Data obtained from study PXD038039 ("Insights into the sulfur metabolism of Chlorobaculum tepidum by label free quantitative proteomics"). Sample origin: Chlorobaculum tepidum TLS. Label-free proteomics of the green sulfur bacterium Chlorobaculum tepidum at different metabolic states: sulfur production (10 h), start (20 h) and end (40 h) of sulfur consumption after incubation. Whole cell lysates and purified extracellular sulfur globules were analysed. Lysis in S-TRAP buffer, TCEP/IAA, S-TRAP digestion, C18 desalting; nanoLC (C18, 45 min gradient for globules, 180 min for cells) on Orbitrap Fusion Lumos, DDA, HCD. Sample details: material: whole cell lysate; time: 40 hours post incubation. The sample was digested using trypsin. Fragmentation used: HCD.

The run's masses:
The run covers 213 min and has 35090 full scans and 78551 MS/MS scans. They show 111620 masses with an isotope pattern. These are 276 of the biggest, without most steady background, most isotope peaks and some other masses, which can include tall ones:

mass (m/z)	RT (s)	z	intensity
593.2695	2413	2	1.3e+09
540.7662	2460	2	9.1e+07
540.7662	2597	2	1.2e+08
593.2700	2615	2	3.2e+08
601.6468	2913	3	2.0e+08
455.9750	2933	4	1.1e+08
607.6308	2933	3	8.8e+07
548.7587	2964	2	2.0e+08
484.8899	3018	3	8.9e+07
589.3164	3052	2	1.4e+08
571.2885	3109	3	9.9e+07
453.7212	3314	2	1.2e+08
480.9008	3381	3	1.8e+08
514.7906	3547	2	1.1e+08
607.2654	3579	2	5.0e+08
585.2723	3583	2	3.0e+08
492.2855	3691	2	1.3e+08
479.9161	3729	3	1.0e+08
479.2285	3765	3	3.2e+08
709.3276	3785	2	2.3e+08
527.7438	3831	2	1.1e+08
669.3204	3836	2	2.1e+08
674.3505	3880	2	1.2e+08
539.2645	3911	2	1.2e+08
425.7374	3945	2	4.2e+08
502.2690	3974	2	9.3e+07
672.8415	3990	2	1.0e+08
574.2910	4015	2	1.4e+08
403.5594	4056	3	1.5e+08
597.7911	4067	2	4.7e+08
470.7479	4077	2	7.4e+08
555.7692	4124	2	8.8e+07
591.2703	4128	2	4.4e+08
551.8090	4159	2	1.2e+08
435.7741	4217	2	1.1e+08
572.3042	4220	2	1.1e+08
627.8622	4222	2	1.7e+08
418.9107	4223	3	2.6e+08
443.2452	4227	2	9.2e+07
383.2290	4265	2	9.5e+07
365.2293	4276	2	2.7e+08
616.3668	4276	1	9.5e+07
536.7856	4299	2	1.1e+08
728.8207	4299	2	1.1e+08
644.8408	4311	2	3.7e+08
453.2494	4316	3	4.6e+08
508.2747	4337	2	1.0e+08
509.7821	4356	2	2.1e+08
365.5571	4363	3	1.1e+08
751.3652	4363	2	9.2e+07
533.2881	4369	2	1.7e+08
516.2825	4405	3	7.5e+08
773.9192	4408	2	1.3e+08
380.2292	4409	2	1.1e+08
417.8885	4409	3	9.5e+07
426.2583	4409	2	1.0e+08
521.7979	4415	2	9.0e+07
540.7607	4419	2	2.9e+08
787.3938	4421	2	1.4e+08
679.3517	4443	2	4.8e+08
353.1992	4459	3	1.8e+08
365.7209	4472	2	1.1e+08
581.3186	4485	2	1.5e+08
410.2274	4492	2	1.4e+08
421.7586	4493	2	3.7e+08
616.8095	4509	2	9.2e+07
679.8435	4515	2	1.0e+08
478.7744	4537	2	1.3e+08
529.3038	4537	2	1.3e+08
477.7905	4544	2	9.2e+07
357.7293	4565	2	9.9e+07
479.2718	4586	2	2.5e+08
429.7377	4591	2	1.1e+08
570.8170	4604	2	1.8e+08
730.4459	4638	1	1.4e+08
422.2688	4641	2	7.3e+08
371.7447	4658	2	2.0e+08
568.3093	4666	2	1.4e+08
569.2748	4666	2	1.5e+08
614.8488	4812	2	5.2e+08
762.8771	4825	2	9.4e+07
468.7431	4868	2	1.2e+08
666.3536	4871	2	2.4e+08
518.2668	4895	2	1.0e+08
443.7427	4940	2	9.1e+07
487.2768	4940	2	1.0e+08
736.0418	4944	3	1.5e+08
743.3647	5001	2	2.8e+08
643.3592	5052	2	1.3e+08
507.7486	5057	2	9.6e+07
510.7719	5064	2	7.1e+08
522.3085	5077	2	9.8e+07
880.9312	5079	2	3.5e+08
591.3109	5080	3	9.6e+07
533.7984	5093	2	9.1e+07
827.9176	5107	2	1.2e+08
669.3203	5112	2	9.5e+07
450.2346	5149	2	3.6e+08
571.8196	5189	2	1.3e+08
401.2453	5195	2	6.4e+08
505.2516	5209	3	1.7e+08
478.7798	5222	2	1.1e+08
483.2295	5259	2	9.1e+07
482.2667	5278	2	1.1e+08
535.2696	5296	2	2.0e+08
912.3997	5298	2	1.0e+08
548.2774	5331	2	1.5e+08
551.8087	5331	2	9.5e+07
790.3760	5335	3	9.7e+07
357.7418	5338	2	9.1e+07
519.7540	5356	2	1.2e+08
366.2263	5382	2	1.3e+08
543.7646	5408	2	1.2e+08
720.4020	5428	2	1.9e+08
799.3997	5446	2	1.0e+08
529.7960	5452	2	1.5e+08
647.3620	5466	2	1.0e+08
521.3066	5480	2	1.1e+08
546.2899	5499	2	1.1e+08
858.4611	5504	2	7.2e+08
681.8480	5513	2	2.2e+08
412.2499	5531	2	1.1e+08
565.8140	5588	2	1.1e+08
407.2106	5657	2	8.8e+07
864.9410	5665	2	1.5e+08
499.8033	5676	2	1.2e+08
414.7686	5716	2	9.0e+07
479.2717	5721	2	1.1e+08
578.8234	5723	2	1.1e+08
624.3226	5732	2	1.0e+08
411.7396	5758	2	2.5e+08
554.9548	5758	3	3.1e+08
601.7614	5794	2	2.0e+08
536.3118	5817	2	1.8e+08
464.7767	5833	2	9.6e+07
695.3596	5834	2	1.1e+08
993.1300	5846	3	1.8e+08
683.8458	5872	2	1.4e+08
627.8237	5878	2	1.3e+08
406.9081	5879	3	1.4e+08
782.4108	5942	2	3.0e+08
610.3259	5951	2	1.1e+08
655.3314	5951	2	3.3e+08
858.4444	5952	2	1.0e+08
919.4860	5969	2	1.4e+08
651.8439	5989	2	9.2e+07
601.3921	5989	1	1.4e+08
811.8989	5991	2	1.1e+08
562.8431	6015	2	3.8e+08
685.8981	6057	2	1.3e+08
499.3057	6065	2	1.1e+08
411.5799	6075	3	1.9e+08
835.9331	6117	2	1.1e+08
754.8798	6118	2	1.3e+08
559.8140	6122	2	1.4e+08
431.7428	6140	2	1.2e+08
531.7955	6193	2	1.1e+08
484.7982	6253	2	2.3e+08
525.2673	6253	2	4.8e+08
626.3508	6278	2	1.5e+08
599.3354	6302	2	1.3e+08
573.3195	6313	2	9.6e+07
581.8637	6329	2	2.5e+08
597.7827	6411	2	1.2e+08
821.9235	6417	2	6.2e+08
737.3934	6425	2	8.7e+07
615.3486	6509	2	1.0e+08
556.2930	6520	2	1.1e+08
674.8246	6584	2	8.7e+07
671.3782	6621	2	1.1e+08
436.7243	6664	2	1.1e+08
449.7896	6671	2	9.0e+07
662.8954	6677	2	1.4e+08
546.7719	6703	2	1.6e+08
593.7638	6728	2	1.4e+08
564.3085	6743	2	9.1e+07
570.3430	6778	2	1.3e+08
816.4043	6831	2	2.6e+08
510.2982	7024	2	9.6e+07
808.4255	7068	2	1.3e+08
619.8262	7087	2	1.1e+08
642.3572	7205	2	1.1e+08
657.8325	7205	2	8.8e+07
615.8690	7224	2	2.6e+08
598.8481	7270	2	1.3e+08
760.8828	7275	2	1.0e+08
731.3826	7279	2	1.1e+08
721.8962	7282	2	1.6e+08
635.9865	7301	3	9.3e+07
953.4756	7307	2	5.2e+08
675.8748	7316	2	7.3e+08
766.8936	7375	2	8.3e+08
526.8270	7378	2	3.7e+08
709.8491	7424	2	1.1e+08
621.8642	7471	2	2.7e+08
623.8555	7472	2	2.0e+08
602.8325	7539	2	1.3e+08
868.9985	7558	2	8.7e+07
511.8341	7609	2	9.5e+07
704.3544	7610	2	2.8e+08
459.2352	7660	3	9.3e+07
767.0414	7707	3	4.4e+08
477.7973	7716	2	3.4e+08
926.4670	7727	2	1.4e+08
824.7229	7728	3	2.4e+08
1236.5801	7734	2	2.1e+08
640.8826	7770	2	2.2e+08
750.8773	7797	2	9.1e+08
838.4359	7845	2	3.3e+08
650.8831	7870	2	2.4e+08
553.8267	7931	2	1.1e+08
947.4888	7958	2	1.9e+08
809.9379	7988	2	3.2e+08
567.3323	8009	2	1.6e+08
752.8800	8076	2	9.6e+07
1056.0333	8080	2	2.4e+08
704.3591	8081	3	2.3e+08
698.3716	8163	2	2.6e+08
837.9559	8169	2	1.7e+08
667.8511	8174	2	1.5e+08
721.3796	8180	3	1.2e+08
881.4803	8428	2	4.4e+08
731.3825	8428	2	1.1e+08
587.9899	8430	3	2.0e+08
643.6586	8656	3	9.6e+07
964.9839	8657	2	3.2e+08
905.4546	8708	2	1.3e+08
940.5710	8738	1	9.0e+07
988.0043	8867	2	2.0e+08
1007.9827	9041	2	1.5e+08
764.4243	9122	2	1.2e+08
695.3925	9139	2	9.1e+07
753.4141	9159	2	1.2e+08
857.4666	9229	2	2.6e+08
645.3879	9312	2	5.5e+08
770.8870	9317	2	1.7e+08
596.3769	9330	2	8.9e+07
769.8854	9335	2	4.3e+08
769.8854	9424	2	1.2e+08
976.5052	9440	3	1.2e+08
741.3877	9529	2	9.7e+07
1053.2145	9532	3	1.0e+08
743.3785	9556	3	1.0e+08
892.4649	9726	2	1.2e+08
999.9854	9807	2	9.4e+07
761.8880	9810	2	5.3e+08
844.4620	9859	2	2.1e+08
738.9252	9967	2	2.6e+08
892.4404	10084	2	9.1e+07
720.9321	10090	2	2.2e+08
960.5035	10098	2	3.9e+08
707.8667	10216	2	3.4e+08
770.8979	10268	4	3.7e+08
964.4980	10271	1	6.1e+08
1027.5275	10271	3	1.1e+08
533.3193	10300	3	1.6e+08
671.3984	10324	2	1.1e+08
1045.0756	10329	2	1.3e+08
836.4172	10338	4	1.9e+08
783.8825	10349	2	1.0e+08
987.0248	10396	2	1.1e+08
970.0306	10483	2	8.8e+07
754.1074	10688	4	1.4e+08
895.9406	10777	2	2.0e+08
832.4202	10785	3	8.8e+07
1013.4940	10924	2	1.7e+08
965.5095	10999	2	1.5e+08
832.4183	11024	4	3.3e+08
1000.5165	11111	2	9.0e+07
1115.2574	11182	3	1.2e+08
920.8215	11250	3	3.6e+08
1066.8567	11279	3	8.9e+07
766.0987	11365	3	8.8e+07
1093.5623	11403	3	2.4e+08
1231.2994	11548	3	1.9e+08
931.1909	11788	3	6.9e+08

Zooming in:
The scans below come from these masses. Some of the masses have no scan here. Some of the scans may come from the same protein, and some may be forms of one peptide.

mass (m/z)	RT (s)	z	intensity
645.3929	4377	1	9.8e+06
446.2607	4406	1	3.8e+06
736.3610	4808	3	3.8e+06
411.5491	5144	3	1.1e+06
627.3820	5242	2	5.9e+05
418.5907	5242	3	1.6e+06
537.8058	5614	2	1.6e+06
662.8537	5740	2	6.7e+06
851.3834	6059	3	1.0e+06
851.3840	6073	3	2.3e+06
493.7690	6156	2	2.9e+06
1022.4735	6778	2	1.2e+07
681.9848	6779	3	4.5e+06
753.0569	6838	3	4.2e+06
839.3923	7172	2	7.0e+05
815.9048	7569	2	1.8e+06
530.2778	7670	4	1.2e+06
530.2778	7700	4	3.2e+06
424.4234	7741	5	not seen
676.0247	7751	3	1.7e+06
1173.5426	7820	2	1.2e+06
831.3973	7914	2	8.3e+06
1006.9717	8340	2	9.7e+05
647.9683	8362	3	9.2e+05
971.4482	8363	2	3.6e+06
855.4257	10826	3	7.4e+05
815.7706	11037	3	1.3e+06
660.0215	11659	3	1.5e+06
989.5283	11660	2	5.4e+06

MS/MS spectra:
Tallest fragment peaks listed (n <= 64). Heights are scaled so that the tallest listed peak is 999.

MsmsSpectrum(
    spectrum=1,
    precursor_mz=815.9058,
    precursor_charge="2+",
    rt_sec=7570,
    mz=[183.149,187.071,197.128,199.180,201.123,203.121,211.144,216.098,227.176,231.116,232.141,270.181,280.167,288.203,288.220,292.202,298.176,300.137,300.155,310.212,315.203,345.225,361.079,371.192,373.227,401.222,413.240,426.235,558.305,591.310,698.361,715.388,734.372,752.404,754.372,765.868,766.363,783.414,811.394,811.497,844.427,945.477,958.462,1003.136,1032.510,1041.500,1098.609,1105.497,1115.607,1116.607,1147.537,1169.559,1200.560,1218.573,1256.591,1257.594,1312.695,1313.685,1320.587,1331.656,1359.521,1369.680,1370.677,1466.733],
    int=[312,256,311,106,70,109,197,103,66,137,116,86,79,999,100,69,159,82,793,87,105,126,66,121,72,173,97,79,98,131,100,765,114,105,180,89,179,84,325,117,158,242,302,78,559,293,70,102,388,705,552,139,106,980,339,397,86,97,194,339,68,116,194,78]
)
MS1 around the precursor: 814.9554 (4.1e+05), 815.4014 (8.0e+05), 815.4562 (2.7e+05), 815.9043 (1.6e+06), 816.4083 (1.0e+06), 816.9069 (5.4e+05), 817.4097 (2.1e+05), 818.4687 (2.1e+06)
Proposed peptide: DAIIADSTEPSWLGR
Conf.: 0.99
Other candidates: none in contention
Source protein: MFS transporter family protein (CT0198, Q8KFX2)
Identified fragments: 187.071 b2, 232.141 y2, 300.155 b3, 345.225 y3, 413.240 b4, 698.361 y6-17, 715.388 y6, 844.427 y7, 945.477 y8, 1032.510 y9, 1147.537 y10, 1200.560 y11-18, 1218.573 y11, 1331.656 y12
Likely co-fragmented peptide: VPLSQM[+15.9949]FGYSTDLR/2 at m/z 815.40, with 197.128 b2, 288.203 y2, 310.212 b3, 591.310 y5, 754.372 y6, 811.394 y7, 958.462 y8, 1105.497 y9, 1320.587 y11

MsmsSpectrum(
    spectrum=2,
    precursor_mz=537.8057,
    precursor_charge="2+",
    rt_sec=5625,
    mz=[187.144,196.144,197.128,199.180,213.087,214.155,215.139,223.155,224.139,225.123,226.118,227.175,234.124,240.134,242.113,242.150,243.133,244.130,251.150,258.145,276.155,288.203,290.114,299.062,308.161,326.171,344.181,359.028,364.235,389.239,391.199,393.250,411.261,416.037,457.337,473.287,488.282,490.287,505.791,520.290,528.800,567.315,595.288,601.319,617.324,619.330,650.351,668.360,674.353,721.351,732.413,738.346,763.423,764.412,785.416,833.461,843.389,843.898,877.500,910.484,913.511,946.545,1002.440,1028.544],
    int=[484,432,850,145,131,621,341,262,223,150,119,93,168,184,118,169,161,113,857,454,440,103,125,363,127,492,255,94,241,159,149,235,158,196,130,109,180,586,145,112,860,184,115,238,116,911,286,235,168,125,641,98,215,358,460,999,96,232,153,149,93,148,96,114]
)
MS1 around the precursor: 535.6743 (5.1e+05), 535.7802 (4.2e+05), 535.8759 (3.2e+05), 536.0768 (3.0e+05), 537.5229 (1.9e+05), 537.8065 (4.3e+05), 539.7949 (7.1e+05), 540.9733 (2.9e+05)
Proposed peptide: QLTLETIEK
Conf.: 0.99
Other candidates: none in contention
Source protein: Chromosomal replication initiator protein DnaA (dnaA, Q8KGG6)
Identified fragments: 187.144 LT-28 internal, 197.128 LT-18 internal, 214.155 a2, 215.139 LT internal, 224.139 b2-18, 225.123 b2-17, 242.150 b2, 243.133 LE internal, 258.145 y2-18, 276.155 y2, 326.171 b3-17, 344.181 TLE internal, 389.239 y3, 490.287 y4, 528.800 parent-18^2, 567.315 b5-18, 601.319 y5-18, 619.330 y5, 668.360 b6-18, 732.413 y6, 833.461 y7, 910.484 b8-18, 946.545 y8

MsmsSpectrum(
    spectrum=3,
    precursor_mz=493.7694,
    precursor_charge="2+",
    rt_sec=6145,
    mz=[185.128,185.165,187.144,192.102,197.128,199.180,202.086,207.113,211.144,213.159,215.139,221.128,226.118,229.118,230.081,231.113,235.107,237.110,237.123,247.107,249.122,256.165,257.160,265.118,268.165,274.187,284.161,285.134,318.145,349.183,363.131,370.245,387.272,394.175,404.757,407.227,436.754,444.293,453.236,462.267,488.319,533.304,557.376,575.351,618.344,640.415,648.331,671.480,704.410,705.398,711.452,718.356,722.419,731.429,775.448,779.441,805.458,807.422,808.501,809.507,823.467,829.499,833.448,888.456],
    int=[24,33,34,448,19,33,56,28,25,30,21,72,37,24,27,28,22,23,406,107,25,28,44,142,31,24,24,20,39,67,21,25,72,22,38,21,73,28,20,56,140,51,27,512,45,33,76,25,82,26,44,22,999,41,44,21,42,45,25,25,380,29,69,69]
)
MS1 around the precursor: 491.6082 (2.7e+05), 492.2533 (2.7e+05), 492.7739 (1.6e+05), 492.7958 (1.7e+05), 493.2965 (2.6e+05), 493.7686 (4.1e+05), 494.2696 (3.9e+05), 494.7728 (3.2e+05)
Proposed peptide: YTFSTLVR
Conf.: 0.99
Other candidates: none in contention
Source protein: Chromosomal replication initiator protein DnaA (dnaA, Q8KGG6)
Identified fragments: 185.165 LV-28 internal, 187.144 TL-28 internal, 197.128 TL-18 internal, 207.113 FS-28 internal, 213.159 LV internal, 215.139 TL internal, 221.128 TF-28 internal, 231.113 TF-18 internal, 235.107 FS internal, 237.123 a2, 247.107 b2-18, 249.122 TF internal, 257.160 y2-17, 265.118 b2, 274.187 y2, 370.245 y3-17, 387.272 y3, 394.175 b3-18, 488.319 y4, 575.351 y5, 704.410 y6-18, 705.398 y6-17, 722.419 y6, 805.458 y7-18, 823.467 y7

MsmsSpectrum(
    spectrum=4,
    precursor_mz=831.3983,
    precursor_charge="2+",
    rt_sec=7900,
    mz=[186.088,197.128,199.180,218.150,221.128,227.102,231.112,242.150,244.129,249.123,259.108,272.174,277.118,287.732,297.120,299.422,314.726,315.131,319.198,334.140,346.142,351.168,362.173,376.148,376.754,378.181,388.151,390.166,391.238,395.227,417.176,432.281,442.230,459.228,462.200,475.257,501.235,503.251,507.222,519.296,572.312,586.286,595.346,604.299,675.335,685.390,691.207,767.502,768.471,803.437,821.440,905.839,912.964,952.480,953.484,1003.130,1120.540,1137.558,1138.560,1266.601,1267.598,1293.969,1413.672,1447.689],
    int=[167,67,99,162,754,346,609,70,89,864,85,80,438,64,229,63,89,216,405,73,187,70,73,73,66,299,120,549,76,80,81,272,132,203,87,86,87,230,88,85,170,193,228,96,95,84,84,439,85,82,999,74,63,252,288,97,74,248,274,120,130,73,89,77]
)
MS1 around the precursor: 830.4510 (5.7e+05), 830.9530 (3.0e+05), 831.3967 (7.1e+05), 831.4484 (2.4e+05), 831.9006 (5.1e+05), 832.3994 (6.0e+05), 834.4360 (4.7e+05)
Proposed peptide: FTFEGQMPEYLTAK
Conf.: 0.99
Other candidates: none in contention
Source protein: 3-isopropylmalate dehydratase, large subunit, putative (CT0614, Q8KER8)
Identified fragments: 186.088 GQ internal, 218.150 y2, 221.128 a2, 227.102 PE internal, 231.112 b2-18, 249.123 b2, 259.108 FE-18 internal, 277.118 FE internal, 297.120 EGQ-18 internal, 315.131 EGQ internal, 319.198 y3, 334.140 FEG internal, 378.181 b3-18, 390.166 PEY internal, 432.281 y4, 462.200 FEGQ internal, 503.251 PEYL internal, 507.222 b4-18, 595.346 y5, 604.299 PEYLT internal, 675.335 PEYLTA internal, 803.437 y7-18, 821.440 y7, 952.480 y8, 953.484 y8 13C, 1120.540 y10-17, 1137.558 y10, 1138.560 y10 13C, 1266.601 y11, 1267.598 y11 13C, 1413.672 y12

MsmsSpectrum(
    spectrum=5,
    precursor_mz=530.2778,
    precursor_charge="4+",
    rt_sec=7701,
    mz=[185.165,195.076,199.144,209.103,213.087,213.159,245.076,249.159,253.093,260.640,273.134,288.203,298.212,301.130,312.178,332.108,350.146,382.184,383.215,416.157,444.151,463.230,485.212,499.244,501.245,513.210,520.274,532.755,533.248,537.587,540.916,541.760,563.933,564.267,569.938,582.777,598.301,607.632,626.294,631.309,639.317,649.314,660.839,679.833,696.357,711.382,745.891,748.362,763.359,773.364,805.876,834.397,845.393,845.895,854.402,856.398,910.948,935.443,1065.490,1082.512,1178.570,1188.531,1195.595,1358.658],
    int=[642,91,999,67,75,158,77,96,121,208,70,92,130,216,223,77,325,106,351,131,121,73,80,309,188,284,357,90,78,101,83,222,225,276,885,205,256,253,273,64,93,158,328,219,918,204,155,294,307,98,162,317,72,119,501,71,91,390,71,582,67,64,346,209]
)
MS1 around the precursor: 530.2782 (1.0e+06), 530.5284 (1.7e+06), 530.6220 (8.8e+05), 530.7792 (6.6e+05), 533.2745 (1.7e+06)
Proposed peptide: VVVLPDHYIFTANEHAHR
Conf.: 0.99
Other candidates: none in contention
Source protein: 3-isopropylmalate dehydratase, large subunit, putative (CT0614, Q8KER8)
Identified fragments: 185.165 VL-28 internal, 199.144 b2, 209.103 HA internal, 213.087 PD internal, 213.159 VL internal, 253.093 DH internal, 260.640 y4^2, 273.134 HY-28 internal, 298.212 b3, 301.130 HY internal, 312.178 y2, 350.146 PDH internal, 382.184 y6^2, 383.215 y3, 416.157 DHY internal, 463.230 LPDH internal, 499.244 y12^3, 513.210 PDHY internal, 520.274 y4, 532.755 y9-18^2, 533.248 y9-17^2, 537.587 y13^3, 541.760 y9^2, 569.938 y14^3, 598.301 y10^2, 607.632 y15^3, 626.294 PDHYI internal, 631.309 y5-18, 649.314 y5, 679.833 y11^2, 748.362 y12^2, 763.359 y6, 773.364 PDHYIF internal, 805.876 y13^2, 834.397 y7, 845.393 y14-18^2, 845.895 y14-17^2, 854.402 y14^2, 910.948 y15^2, 935.443 y8, 1065.490 y9-17, 1082.512 y9, 1178.570 y10-17, 1195.595 y10, 1358.658 y11

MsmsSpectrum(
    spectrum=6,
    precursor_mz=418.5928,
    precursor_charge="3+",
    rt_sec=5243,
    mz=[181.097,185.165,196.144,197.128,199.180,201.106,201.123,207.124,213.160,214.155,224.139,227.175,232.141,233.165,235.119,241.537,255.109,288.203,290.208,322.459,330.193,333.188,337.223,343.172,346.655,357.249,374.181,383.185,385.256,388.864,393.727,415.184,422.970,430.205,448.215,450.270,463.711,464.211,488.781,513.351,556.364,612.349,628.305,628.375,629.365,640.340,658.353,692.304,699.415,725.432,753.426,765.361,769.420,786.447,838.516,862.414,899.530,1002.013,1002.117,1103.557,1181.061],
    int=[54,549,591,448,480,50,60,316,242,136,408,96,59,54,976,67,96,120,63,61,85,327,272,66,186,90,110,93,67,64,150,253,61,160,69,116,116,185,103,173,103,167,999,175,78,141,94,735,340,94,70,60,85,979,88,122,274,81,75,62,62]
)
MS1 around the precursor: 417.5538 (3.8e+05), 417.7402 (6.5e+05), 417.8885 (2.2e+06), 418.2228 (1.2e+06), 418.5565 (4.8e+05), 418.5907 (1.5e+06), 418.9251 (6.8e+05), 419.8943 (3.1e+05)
Proposed peptide: QIILSADRPIK
Conf.: 0.99
Other candidates: none in contention
Source protein: Chromosomal replication initiator protein DnaA (dnaA, Q8KGG6)
Identified fragments: 214.155 a2, 224.139 b2-18, 337.223 b3-18, 343.172 ADR internal, 357.249 y3, 393.727 y7^2, 430.205 SADR internal, 450.270 y8^2, 488.781 b9-18^2, 513.351 y4, 628.375 y5, 699.415 y6, 769.420 y7-17, 786.447 y7, 899.530 y8

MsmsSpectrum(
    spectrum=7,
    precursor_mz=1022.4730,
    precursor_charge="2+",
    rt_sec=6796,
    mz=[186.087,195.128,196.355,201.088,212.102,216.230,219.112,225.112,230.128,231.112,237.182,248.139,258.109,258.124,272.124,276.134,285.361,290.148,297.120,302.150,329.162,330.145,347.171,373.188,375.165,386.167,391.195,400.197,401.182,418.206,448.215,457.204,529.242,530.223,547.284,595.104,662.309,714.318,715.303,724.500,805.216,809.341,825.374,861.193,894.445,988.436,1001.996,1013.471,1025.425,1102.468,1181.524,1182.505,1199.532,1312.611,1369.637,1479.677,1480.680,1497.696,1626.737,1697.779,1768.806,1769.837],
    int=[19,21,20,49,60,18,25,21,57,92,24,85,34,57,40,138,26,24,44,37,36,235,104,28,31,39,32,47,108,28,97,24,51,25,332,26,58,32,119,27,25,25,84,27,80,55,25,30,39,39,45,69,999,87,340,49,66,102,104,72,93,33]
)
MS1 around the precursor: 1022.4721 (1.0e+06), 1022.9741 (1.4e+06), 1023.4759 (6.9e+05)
Proposed peptide: QFAAEQGLPNYYDVGTDR
Conf.: 0.99
Other candidates: none in contention
Source protein: 3-isopropylmalate dehydratase, large subunit, putative (CT0614, Q8KER8)
Identified fragments: 186.087 QG internal, 201.088 AE internal, 212.102 PN internal, 219.112 FA internal, 248.139 a2, 258.109 EQ internal, 258.124 b2-18, 272.124 AAE internal, 276.134 b2, 290.148 y2, 329.162 b3-18, 330.145 b3-17, 347.171 b3, 375.165 PNY internal, 386.167 AEQG internal, 391.195 y3, 400.197 b4-18, 401.182 b4-17, 418.206 b4, 448.215 y4, 529.242 b5-18, 530.223 b5-17, 547.284 y5, 662.309 y6, 714.318 b7-18, 715.303 b7-17, 825.374 y7, 988.436 y8, 1013.471 parent-18^2, 1181.524 y10-18, 1182.505 y10-17, 1199.532 y10, 1312.611 y11, 1369.637 y12, 1480.680 y13-17, 1497.696 y13, 1626.737 y14, 1697.779 y15, 1768.806 y16

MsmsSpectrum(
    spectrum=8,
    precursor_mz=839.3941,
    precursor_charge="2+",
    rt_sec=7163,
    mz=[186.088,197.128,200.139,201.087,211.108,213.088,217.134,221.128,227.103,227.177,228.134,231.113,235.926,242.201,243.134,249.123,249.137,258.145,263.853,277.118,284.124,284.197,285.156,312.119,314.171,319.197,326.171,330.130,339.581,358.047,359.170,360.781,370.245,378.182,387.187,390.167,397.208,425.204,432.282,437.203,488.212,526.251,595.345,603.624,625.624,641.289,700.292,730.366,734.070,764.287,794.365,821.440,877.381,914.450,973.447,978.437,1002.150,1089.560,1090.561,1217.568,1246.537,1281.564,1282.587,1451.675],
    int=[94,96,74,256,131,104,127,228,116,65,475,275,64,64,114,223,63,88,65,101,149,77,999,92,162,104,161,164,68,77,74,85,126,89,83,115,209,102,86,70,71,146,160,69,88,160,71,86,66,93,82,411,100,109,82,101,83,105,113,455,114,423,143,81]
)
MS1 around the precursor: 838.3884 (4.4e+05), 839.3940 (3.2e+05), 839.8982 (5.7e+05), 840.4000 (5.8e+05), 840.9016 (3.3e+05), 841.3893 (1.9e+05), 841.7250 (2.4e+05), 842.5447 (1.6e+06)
Compared with scan 4, the neutral mass is about 15.99 Da heavier. Shared peaks include scan 4's b2, y3, y4, y5 and y7. Moved by the same mass: scan 4's y11 to 1282.587.
Proposed peptide: FTFEGQM[+15.9949]PEYLTAK
Conf.: 0.90
Other candidates: none in contention
Source protein: 3-isopropylmalate dehydratase, large subunit, putative (CT0614, Q8KER8)
Identified fragments: 200.139 y2-18, 221.128 a2, 231.113 b2-18, 249.123 b2, 319.197 y3, 378.182 b3-18, 432.282 y4, 595.345 y5, 821.440 y7, 1089.560 y10-64, 1090.561 y10-64 13C, 1282.587 y11
Likely co-fragmented peptide: VQGLPFNEM[+15.9949]EIEEK/2 at m/z 839.90, with 228.134 b2, 285.156 b3, 794.365 y6, 1281.564 y10, 1451.675 y12

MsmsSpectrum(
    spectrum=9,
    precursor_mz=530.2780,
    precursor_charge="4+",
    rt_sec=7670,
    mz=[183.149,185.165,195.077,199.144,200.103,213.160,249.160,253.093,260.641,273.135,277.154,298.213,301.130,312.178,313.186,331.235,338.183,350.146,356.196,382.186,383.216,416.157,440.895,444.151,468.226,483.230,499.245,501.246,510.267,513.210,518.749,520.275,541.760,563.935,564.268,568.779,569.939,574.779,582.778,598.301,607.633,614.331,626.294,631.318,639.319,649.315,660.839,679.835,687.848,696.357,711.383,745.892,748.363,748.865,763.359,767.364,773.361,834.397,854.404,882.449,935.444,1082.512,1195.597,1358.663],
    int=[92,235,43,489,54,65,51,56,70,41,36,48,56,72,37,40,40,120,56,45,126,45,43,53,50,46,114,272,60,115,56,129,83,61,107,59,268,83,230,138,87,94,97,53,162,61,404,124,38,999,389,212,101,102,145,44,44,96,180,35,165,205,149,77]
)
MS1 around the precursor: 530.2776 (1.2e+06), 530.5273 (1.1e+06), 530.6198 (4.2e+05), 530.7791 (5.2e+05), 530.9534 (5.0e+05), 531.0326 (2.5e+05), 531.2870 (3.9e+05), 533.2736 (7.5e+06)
The same precursor as scan 5. Shared peaks include that scan's y10^2, y11, y11^2, y12^2, y12^3, y14^2, y14^3 and y15^3.
Proposed peptide: VVVLPDHYIFTANEHAHR
Conf.: 0.99
Other candidates: none in contention
Source protein: 3-isopropylmalate dehydratase, large subunit, putative (CT0614, Q8KER8)
Identified fragments: 199.144 b2, 260.641 y4^2, 298.213 b3, 312.178 y2, 350.146 PDH internal, 382.186 y6^2, 383.216 y3, 416.157 DHY internal, 468.226 y8^2, 499.245 y12^3, 513.210 PDHY internal, 520.275 y4, 541.760 y9^2, 569.939 y14^3, 598.301 y10^2, 607.633 y15^3, 626.294 PDHYI internal, 649.315 y5, 679.835 y11^2, 748.363 y12^2, 748.865 y12^2 13C, 763.359 y6, 773.361 PDHYIF internal, 834.397 y7, 854.404 y14^2, 935.444 y8, 1082.512 y9, 1195.597 y10, 1358.663 y11

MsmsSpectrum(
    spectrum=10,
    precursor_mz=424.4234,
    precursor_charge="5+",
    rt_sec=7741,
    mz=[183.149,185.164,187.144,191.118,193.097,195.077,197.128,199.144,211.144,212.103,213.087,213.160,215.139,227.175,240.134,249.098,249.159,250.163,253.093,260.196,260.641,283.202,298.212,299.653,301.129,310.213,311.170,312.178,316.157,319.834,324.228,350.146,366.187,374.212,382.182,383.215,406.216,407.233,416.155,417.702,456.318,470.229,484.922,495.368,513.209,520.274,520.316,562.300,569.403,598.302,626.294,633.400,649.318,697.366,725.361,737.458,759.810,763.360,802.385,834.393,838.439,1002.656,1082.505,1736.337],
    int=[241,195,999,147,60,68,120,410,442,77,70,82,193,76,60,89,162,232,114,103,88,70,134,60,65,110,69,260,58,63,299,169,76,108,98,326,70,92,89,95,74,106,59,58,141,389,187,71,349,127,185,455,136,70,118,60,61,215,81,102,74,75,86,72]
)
The same neutral mass as scan 5, in a different charge state. Recurring here: that scan's y4, y4^2, y5, y6, y6^2, y7, y9 and y10^2.
Proposed peptide: VVVLPDHYIFTANEHAHR
Conf.: 0.99
Other candidates: none in contention
Source protein: 3-isopropylmalate dehydratase, large subunit, putative (CT0614, Q8KER8)
Identified fragments: 199.144 b2, 260.641 y4^2, 298.212 b3, 310.213 VLP internal, 312.178 y2, 316.157 y5-18^2, 350.146 PDH internal, 366.187 y3-17, 382.182 y6^2, 383.215 y3, 416.155 DHY internal, 417.702 y7^2, 513.209 PDHY internal, 520.274 y4, 598.302 y10^2, 626.294 PDHYI internal, 649.318 y5, 763.360 y6, 834.393 y7, 1082.505 y9

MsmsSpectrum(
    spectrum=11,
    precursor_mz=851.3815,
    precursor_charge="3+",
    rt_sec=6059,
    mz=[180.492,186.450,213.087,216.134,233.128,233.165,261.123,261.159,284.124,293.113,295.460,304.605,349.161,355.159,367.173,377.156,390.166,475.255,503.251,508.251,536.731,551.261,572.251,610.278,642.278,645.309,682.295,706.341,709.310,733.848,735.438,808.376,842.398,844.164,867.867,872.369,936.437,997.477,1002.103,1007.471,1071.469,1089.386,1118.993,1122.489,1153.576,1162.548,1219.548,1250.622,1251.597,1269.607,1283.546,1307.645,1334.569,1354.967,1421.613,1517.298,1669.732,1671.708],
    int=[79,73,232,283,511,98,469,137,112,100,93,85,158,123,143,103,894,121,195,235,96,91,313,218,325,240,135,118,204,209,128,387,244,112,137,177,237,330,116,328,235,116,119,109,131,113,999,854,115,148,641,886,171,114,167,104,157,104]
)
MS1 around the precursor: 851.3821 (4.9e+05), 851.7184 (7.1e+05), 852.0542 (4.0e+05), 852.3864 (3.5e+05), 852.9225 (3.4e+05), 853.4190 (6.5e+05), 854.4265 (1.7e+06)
Proposed peptide: TSKPYEIFTSDPDAQYHSM[+15.9949]YR
Conf.: 0.90
Other candidates: none in contention
Source protein: 3-isopropylmalate dehydratase, large subunit, putative (CT0614, Q8KER8)
Identified fragments: 355.159 y5^2, 508.251 y4-64, 572.251 y4, 610.278 y10-64^2, 642.278 y10^2, 645.309 y5-64, 706.341 b6, 709.310 y5, 808.376 y6-64, 872.369 y6, 936.437 y7-64, 1007.471 y8-64, 1071.469 y8, 1219.548 y10-64, 1251.597 b11-18, 1269.607 b11, 1283.546 y10, 1421.613 y12-64, 1669.732 y14-64

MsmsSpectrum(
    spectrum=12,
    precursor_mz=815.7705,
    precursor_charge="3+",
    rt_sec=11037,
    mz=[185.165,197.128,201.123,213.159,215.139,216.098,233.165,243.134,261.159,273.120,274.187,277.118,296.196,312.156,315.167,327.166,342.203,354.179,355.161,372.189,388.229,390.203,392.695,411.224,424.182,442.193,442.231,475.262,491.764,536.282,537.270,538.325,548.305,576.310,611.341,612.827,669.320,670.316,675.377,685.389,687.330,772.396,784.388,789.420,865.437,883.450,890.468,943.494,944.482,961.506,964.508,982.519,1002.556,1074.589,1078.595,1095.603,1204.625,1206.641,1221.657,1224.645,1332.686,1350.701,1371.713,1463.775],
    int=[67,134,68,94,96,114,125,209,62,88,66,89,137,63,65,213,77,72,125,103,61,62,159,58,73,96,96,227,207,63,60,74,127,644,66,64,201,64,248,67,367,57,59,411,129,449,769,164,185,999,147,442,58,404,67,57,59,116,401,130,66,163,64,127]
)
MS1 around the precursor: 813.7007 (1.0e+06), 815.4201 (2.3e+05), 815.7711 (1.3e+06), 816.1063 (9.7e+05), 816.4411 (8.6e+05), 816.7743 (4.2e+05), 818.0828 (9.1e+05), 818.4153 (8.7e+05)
Proposed peptide: QSGVSLDPVVIEFIATNVTSNVR
Conf.: 0.99
Other candidates: none in contention
Source protein: Chromosomal replication initiator protein DnaA (dnaA, Q8KGG6)
Identified fragments: 185.165 VI-28 internal, 197.128 PV internal, 201.123 SL internal, 213.159 VI internal, 215.139 IE-28 internal, 216.098 b2, 233.165 FI-28 internal, 243.134 IE internal, 261.159 FI internal, 273.120 b3, 274.187 y2, 277.118 EF internal, 296.196 PVV internal, 312.156 DPV internal, 315.167 TNV internal, 342.203 VIE internal, 354.179 b4-18, 355.161 b4-17, 372.189 b4, 388.229 y3, 390.203 IEF internal, 411.224 DPVV internal, 442.193 b5-17, 475.262 y4, 538.325 PVVIE internal, 576.310 y5, 669.320 b7-18, 675.377 y6, 685.389 PVVIEF internal, 687.330 b7, 772.396 y7-17, 784.388 b8, 789.420 y7, 865.437 b9-18, 883.450 b9, 890.468 y8, 943.494 y9-18, 944.482 y9-17, 961.506 y9, 964.508 b10-18, 982.519 b10, 1074.589 y10, 1095.603 b11, 1204.625 y11-17, 1206.641 b12-18, 1221.657 y11, 1224.645 b12, 1332.686 y12-18, 1350.701 y12, 1371.713 b13, 1463.775 y13

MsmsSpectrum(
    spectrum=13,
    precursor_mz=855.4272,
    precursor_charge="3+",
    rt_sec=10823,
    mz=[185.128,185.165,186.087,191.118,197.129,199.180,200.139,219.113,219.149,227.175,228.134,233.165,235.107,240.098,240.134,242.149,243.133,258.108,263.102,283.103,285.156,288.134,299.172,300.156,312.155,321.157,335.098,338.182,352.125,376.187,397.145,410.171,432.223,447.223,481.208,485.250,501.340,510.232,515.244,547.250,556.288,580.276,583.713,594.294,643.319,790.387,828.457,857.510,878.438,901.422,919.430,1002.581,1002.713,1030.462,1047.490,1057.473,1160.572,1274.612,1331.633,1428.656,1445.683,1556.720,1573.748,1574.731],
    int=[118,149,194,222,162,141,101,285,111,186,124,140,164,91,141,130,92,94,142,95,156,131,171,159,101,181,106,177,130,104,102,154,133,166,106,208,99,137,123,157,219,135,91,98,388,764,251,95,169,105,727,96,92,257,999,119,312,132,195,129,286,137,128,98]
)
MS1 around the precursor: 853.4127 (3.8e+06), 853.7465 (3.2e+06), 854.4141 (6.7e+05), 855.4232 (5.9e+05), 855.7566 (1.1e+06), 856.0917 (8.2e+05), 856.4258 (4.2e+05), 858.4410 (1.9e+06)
Proposed peptide: FAIDFVNAIQNGNIQEFSAFYR
Conf.: 0.99
Other candidates: none in contention
Source protein: Chromosomal replication initiator protein DnaA (dnaA, Q8KGG6)
Identified fragments: 185.128 AI internal, 186.087 NA internal, 191.118 a2, 200.139 NI-28 internal, 219.113 b2, 228.134 NI internal, 235.107 FS internal, 240.098 QE-18 internal, 242.149 IQ internal, 258.108 QE internal, 263.102 DF internal, 285.156 VNA internal, 299.172 NAI internal, 300.156 AID internal, 321.157 y2-17, 338.182 y2, 376.187 IDF internal, 432.223 FVNA internal, 447.223 b4, 485.250 y3, 515.244 y8-18^2, 556.288 y4, 594.294 b5, 643.319 y5, 790.387 y6, 878.438 b8, 901.422 y7-18, 919.430 y7, 1030.462 y8-17, 1047.490 y8, 1160.572 y9, 1274.612 y10, 1331.633 y11, 1428.656 y12-17, 1445.683 y12, 1556.720 y13-17, 1573.748 y13

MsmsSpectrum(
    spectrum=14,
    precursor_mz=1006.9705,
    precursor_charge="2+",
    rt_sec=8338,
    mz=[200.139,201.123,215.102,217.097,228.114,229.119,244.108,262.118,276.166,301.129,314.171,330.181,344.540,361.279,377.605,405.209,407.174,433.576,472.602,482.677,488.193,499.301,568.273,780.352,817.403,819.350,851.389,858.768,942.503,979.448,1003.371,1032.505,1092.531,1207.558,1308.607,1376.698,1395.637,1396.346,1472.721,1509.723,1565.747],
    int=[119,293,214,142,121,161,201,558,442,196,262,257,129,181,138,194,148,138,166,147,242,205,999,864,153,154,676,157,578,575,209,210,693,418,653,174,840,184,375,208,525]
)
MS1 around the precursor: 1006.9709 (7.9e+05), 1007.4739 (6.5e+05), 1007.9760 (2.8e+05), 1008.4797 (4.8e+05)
Proposed peptide: FNWGLSTDIQAPDYETR
Conf.: 0.99
Other candidates: none in contention
Source protein: Chromosomal replication initiator protein DnaA (dnaA, Q8KGG6)
Identified fragments: 201.123 LS internal, 229.119 DI internal, 244.108 b2-18, 262.118 b2, 276.166 y2, 301.129 NW internal, 405.209 y3, 488.193 b4-17, 568.273 y4, 780.352 y6, 851.389 y7, 979.448 y8, 1092.531 y9, 1207.558 y10, 1308.607 y11, 1395.637 y12, 1565.747 y14

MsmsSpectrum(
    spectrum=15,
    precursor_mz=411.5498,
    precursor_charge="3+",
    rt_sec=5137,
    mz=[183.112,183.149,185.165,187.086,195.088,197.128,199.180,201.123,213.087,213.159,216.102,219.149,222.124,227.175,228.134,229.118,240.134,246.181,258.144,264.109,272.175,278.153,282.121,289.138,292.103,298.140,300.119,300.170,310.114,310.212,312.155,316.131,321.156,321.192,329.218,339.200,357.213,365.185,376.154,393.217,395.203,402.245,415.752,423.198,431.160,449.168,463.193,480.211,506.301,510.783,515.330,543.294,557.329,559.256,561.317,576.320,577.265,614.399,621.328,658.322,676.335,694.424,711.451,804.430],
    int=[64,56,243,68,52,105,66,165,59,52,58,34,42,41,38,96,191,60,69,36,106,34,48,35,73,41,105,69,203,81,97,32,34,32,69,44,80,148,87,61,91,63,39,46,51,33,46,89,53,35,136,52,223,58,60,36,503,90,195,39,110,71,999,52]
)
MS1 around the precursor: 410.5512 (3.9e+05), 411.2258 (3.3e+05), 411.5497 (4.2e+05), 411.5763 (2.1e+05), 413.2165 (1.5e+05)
Proposed peptide: LWEKVPDSMK
Conf.: 0.99
Other candidates: none in contention
Source protein: 3-isopropylmalate dehydratase, large subunit, putative (CT0614, Q8KER8)
Identified fragments: 272.175 a2, 278.153 y2, 289.138 y5^2, 300.119 PDS internal, 300.170 b2, 312.155 VPD internal, 339.200 EKV-18 internal, 357.213 EKV internal, 365.185 y3, 431.160 PDSM internal, 480.211 y4, 543.294 WEKV internal, 559.256 y5-18, 577.265 y5, 658.322 y6-18, 676.335 y6, 804.430 y7

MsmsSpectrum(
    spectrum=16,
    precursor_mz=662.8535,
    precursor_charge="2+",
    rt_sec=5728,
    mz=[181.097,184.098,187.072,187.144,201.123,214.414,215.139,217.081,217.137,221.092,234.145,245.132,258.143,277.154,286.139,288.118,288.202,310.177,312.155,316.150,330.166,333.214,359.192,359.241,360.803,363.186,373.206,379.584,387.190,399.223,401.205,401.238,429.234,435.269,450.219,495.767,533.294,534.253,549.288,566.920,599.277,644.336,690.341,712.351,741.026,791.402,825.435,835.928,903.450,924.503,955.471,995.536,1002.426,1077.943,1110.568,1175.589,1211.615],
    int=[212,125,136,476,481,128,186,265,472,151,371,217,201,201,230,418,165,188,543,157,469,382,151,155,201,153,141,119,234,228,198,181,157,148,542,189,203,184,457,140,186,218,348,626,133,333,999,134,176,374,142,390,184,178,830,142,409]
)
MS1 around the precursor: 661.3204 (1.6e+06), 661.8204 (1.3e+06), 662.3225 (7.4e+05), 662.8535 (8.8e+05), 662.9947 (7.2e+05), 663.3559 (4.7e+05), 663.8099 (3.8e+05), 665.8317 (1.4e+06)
Proposed peptide: ITDAVLYVSSEK
Conf.: 0.99
Other candidates: none in contention
Source protein: Chromosomal replication initiator protein DnaA (dnaA, Q8KGG6)
Identified fragments: 187.072 DA internal, 187.144 a2, 215.139 b2, 217.081 TD internal, 258.143 y2-18, 277.154 LY internal, 286.139 DAV internal, 288.118 TDA internal, 312.155 b3-18, 330.166 b3, 363.186 y3, 373.206 a4, 387.190 TDAV internal, 399.223 DAVL internal, 401.205 b4, 450.219 y4, 549.288 y5, 712.351 y6, 825.435 y7, 924.503 y8, 995.536 y9, 1110.568 y10, 1211.615 y11

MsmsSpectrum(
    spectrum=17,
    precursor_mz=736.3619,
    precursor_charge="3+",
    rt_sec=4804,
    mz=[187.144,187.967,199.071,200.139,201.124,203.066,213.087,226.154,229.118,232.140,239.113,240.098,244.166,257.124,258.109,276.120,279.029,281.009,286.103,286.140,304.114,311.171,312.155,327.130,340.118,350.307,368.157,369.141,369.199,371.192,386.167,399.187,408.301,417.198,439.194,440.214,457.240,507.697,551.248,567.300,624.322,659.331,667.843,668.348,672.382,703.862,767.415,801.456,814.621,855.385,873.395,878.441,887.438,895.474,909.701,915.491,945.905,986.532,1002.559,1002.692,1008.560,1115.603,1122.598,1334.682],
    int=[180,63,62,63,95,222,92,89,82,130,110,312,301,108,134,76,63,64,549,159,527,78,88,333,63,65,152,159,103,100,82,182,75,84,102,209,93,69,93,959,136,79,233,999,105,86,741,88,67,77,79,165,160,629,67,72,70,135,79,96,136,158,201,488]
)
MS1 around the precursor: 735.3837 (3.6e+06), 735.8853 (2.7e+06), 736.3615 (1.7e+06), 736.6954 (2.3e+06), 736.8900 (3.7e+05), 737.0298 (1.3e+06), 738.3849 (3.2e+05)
Proposed peptide: SDTIQQEAPDNLQVTPTHGR
Conf.: 0.99
Other candidates: none in contention
Source protein: Chromosomal replication initiator protein DnaA (dnaA, Q8KGG6)
Identified fragments: 201.124 VT internal, 203.066 b2, 213.087 PD internal, 232.140 y2, 239.113 TH internal, 240.098 QE-18 internal, 257.124 QQ internal, 258.109 QE internal, 276.120 a3, 286.103 b3-18, 304.114 b3, 327.130 PDN internal, 368.157 QQE-18 internal, 369.199 y3, 386.167 QQE internal, 399.187 b4-18, 417.198 b4, 440.214 PDNL internal, 567.300 y5, 659.331 y12-17^2, 667.843 y12^2, 668.348 y6, 767.415 y7, 855.385 b8-18, 873.395 b8, 878.441 y8-17, 895.474 y8, 1008.560 y9, 1122.598 y10, 1334.682 y12

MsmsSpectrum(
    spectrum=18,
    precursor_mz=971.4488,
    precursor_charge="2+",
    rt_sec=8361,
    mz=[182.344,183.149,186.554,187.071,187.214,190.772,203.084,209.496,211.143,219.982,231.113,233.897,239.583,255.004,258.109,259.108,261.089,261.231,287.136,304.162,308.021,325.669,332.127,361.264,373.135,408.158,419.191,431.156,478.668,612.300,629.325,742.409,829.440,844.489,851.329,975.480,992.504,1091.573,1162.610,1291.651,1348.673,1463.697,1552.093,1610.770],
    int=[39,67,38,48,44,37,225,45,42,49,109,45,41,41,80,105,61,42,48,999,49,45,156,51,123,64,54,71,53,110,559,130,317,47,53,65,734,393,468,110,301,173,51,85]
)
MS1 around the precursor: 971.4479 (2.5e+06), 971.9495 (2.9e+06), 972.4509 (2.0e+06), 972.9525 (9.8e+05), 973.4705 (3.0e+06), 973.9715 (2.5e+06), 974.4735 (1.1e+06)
Proposed peptide: AMEFDGEAVYSLPIDER
Conf.: 0.99
Other candidates: none in contention
Source protein: 3-isopropylmalate dehydratase, large subunit, putative (CT0614, Q8KER8)
Identified fragments: 183.149 LP-28 internal, 187.071 GE internal, 203.084 b2, 211.143 LP internal, 258.109 GEA internal, 261.089 ME internal, 287.136 y2-17, 304.162 y2, 332.127 b3, 373.135 DGEA internal, 408.158 MEF internal, 419.191 y3, 612.300 y5-17, 629.325 y5, 742.409 y6, 829.440 y7, 851.329 b8, 975.480 y8-17, 992.504 y8, 1091.573 y9, 1162.610 y10, 1291.651 y11, 1348.673 y12, 1463.697 y13, 1610.770 y14

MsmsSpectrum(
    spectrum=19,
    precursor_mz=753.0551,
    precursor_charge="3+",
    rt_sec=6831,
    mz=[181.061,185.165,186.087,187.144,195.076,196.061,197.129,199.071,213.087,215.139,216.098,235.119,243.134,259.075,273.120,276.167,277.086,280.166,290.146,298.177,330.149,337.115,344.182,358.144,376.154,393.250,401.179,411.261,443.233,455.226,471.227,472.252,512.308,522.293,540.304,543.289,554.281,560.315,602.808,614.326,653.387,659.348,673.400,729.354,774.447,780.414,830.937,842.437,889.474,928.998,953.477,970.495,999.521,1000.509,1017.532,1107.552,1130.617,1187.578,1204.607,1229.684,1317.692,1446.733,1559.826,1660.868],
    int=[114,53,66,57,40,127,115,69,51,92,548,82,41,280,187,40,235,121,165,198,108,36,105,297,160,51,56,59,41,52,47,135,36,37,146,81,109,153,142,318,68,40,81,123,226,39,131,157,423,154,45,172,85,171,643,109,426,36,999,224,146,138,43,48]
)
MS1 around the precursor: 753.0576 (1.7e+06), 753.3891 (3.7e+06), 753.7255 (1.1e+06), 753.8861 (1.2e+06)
Proposed peptide: SQGQPVTIELPHQIDAAPAER
Conf.: 0.99
Other candidates: none in contention
Source protein: Chromosomal replication initiator protein DnaA (dnaA, Q8KGG6)
Identified fragments: 186.087 QG internal, 187.144 TI-28 internal, 197.129 PV internal, 199.071 b2-17, 215.139 TI internal, 216.098 b2, 235.119 PH internal, 243.134 IE internal, 273.120 b3, 280.166 PVT-18 internal, 298.177 PVT internal, 344.182 TIE internal, 401.179 b4, 411.261 PVTI internal, 455.226 y4-17, 472.252 y4, 540.304 PVTIE internal, 543.289 y5, 554.281 y10^2, 602.808 y11^2, 614.326 y6, 653.387 PVTIEL internal, 659.348 y12^2, 729.354 y7, 780.414 y14^2, 830.937 y15^2, 842.437 y8, 928.998 y17^2, 953.477 y9-17, 970.495 y9, 1107.552 y10, 1187.578 y11-17, 1204.607 y11, 1317.692 y12, 1446.733 y13, 1559.826 y14, 1660.868 y15
Likely co-fragmented peptide: EM[+15.9949]VIQDTLGNITR/2 at m/z 753.38, with 276.167 y2, 277.086 b2, 376.154 b3, 560.315 y5, 673.400 y6, 774.447 y7, 889.474 y8, 1017.532 y9, 1130.617 y10, 1229.684 y11

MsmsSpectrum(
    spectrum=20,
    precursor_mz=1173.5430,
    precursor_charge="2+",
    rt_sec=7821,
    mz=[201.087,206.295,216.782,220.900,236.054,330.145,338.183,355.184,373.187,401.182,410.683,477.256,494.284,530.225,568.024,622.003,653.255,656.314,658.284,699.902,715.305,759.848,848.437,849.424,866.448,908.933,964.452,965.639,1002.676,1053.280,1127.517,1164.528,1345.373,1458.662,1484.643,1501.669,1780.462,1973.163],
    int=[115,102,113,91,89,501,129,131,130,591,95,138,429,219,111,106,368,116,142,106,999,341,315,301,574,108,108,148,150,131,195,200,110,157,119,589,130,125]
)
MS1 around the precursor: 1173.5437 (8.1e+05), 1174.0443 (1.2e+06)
Proposed peptide: [-17.0265]-QFAAEQGLPNYYDVGTDRYR
Conf.: 0.90
Other candidates: none in contention
Source protein: 3-isopropylmalate dehydratase, large subunit, putative (CT0614, Q8KER8)
Identified fragments: 201.087 AE internal, 330.145 b3, 338.183 y2, 373.187 a4, 401.182 b4, 477.256 y3-17, 494.284 y3, 530.225 b5, 653.255 PNYYD internal, 658.284 b6, 715.305 b7, 759.848 y12^2, 848.437 y7-18, 849.424 y7-17, 866.448 y7, 908.933 y15^2, 964.452 y8-17, 1127.517 y9-17, 1164.528 parent-18^2, 1501.669 y12-17

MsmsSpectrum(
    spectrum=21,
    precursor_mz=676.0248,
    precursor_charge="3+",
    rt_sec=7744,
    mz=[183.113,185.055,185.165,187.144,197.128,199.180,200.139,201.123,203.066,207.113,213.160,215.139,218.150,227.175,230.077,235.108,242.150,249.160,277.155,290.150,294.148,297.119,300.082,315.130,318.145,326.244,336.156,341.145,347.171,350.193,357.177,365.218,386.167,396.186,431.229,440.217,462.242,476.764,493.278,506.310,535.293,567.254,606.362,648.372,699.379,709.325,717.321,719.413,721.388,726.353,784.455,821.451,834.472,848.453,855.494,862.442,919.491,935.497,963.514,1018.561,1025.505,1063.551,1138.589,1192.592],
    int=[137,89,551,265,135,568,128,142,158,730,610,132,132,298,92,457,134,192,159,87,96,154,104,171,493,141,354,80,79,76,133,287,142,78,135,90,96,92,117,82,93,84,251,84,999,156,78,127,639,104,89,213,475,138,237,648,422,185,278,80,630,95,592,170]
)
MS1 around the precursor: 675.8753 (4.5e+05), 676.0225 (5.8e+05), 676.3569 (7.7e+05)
Proposed peptide: LLAAHSLDNQEIDLQFAK
Conf.: 0.99
Other candidates: none in contention
Source protein: Chromosomal replication initiator protein DnaA (dnaA, Q8KGG6)
Identified fragments: 183.113 y3^2, 199.180 a2, 200.139 y2-18, 201.123 y2-17, 218.150 y2, 227.175 b2, 347.171 QFA internal, 357.177 DLQ internal, 365.218 y3, 493.278 y4, 506.310 b5, 606.362 y5, 721.388 y6, 821.451 b8, 834.472 y7, 935.497 b9, 963.514 y8, 1063.551 b10, 1192.592 b11
Likely co-fragmented peptide: GSSTVAEALQLM[+15.9949]K/2 at m/z 675.85, with 294.148 y2, 535.293 y4, 648.372 y5, 719.413 y6, 848.453 y7, 919.491 y8, 1018.561 y9

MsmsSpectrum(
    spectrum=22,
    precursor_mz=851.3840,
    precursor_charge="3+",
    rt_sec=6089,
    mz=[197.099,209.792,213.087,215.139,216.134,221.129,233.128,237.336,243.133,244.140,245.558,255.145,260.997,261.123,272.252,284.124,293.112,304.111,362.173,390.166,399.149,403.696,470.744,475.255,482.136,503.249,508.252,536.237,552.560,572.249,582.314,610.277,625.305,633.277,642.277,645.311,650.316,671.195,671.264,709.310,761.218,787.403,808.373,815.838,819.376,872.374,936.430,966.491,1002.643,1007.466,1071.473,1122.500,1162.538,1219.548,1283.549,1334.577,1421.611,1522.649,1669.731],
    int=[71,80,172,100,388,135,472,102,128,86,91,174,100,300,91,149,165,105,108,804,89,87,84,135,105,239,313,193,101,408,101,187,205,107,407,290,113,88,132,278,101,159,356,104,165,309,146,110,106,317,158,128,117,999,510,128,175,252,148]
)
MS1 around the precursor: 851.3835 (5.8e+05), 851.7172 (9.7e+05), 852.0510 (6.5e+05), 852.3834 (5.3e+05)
Same precursor as scan 11. Recurring here: that scan's y4, y5, y6, y8, y10 and y10^2.
Proposed peptide: TSKPYEIFTSDPDAQYHSM[+15.9949]YR
Conf.: 0.90
Other candidates: none in contention
Source protein: 3-isopropylmalate dehydratase, large subunit, putative (CT0614, Q8KER8)
Identified fragments: 284.124 PDA internal, 304.111 TSD internal, 390.166 PYE internal, 399.149 DPDA internal, 503.249 PYEI internal, 508.252 y4-64, 536.237 y8^2, 572.249 y4, 610.277 y10-64^2, 633.277 y10-18^2, 642.277 y10^2, 645.311 y5-64, 650.316 PYEIF internal, 709.310 y5, 808.373 y6-64, 872.374 y6, 936.430 y7-64, 966.491 b8, 1007.466 y8-64, 1071.473 y8, 1122.500 y9-64, 1219.548 y10-64, 1283.549 y10, 1334.577 y11-64, 1421.611 y12-64, 1522.649 y13-64, 1669.731 y14-64

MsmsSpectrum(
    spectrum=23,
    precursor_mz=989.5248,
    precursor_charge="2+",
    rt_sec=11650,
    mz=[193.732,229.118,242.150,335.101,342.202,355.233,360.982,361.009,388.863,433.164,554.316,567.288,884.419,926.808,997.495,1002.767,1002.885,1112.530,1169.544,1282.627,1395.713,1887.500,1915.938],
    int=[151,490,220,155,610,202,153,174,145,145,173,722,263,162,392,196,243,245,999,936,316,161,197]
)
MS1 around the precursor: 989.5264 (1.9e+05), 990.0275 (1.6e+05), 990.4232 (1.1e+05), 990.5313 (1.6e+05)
Proposed peptide: DLILQILGDITTDGATYR
Conf.: 0.99
Other candidates: none in contention
Source protein: 3-isopropylmalate dehydratase, large subunit, putative (CT0614, Q8KER8)
Identified fragments: 229.118 b2, 242.150 LQ internal, 342.202 b3, 355.233 ILQ internal, 567.288 y5, 997.495 y9, 1112.530 y10, 1169.544 y11, 1282.627 y12, 1395.713 y13

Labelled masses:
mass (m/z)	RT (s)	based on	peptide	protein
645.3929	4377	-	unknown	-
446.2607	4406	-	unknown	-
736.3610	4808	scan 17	SDTIQQEAPDNLQVTPTHGR	dnaA
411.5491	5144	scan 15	LWEKVPDSMK	3-isopropylmalate dehydratase, large subunit, putative (Q8KER8)
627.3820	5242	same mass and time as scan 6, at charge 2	QIILSADRPIK	dnaA
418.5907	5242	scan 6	QIILSADRPIK	dnaA
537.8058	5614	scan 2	QLTLETIEK	dnaA
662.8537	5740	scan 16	ITDAVLYVSSEK	dnaA
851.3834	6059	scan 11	TSKPYEIFTSDPDAQYHSM[+15.9949]YR	3-isopropylmalate dehydratase, large subunit, putative (Q8KER8)
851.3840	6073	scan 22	TSKPYEIFTSDPDAQYHSM[+15.9949]YR	3-isopropylmalate dehydratase, large subunit, putative (Q8KER8)
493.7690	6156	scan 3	YTFSTLVR	dnaA
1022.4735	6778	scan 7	QFAAEQGLPNYYDVGTDR	3-isopropylmalate dehydratase, large subunit, putative (Q8KER8)
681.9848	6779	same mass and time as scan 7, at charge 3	QFAAEQGLPNYYDVGTDR	3-isopropylmalate dehydratase, large subunit, putative (Q8KER8)
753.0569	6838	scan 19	SQGQPVTIELPHQIDAAPAER	dnaA
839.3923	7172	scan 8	FTFEGQM[+15.9949]PEYLTAK	3-isopropylmalate dehydratase, large subunit, putative (Q8KER8)
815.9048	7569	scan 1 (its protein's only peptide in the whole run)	DAIIADSTEPSWLGR	MFS transporter family protein (Q8KFX2) (rests on one peptide)
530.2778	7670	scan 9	VVVLPDHYIFTANEHAHR	3-isopropylmalate dehydratase, large subunit, putative (Q8KER8)
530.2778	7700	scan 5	VVVLPDHYIFTANEHAHR	3-isopropylmalate dehydratase, large subunit, putative (Q8KER8)
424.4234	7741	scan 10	VVVLPDHYIFTANEHAHR	3-isopropylmalate dehydratase, large subunit, putative (Q8KER8)
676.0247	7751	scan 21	LLAAHSLDNQEIDLQFAK	dnaA
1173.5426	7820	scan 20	[-17.0265]-QFAAEQGLPNYYDVGTDRYR	3-isopropylmalate dehydratase, large subunit, putative (Q8KER8)
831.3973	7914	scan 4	FTFEGQMPEYLTAK	3-isopropylmalate dehydratase, large subunit, putative (Q8KER8)
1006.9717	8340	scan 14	FNWGLSTDIQAPDYETR	dnaA
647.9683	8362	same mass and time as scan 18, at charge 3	AMEFDGEAVYSLPIDER	3-isopropylmalate dehydratase, large subunit, putative (Q8KER8)
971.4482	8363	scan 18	AMEFDGEAVYSLPIDER	3-isopropylmalate dehydratase, large subunit, putative (Q8KER8)
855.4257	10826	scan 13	FAIDFVNAIQNGNIQEFSAFYR	dnaA
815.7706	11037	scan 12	QSGVSLDPVVIEFIATNVTSNVR	dnaA
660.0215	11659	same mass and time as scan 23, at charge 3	DLILQILGDITTDGATYR	3-isopropylmalate dehydratase, large subunit, putative (Q8KER8)
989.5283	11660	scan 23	DLILQILGDITTDGATYR	3-isopropylmalate dehydratase, large subunit, putative (Q8KER8)

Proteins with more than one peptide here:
- Scans 2, 3, 6, 12, 13, 14, 16, 17, 19 and 21: 10 peptides of Chromosomal replication initiator protein DnaA (dnaA, Q8KGG6). These scans cover residues 2-21, 105-125, 158-165, 217-250, 286-296, 309-325, 335-357, 366-383 and 396-404 of its 493 residues.
- Scans 4, 5, 7, 8, 9, 10, 11, 15, 18, 20, 22 and 23: 8 peptides of 3-isopropylmalate dehydratase, large subunit, putative (CT0614, Q8KER8). These scans cover residues 62-79, 86-105, 158-216 and 247-267 of its 431 residues.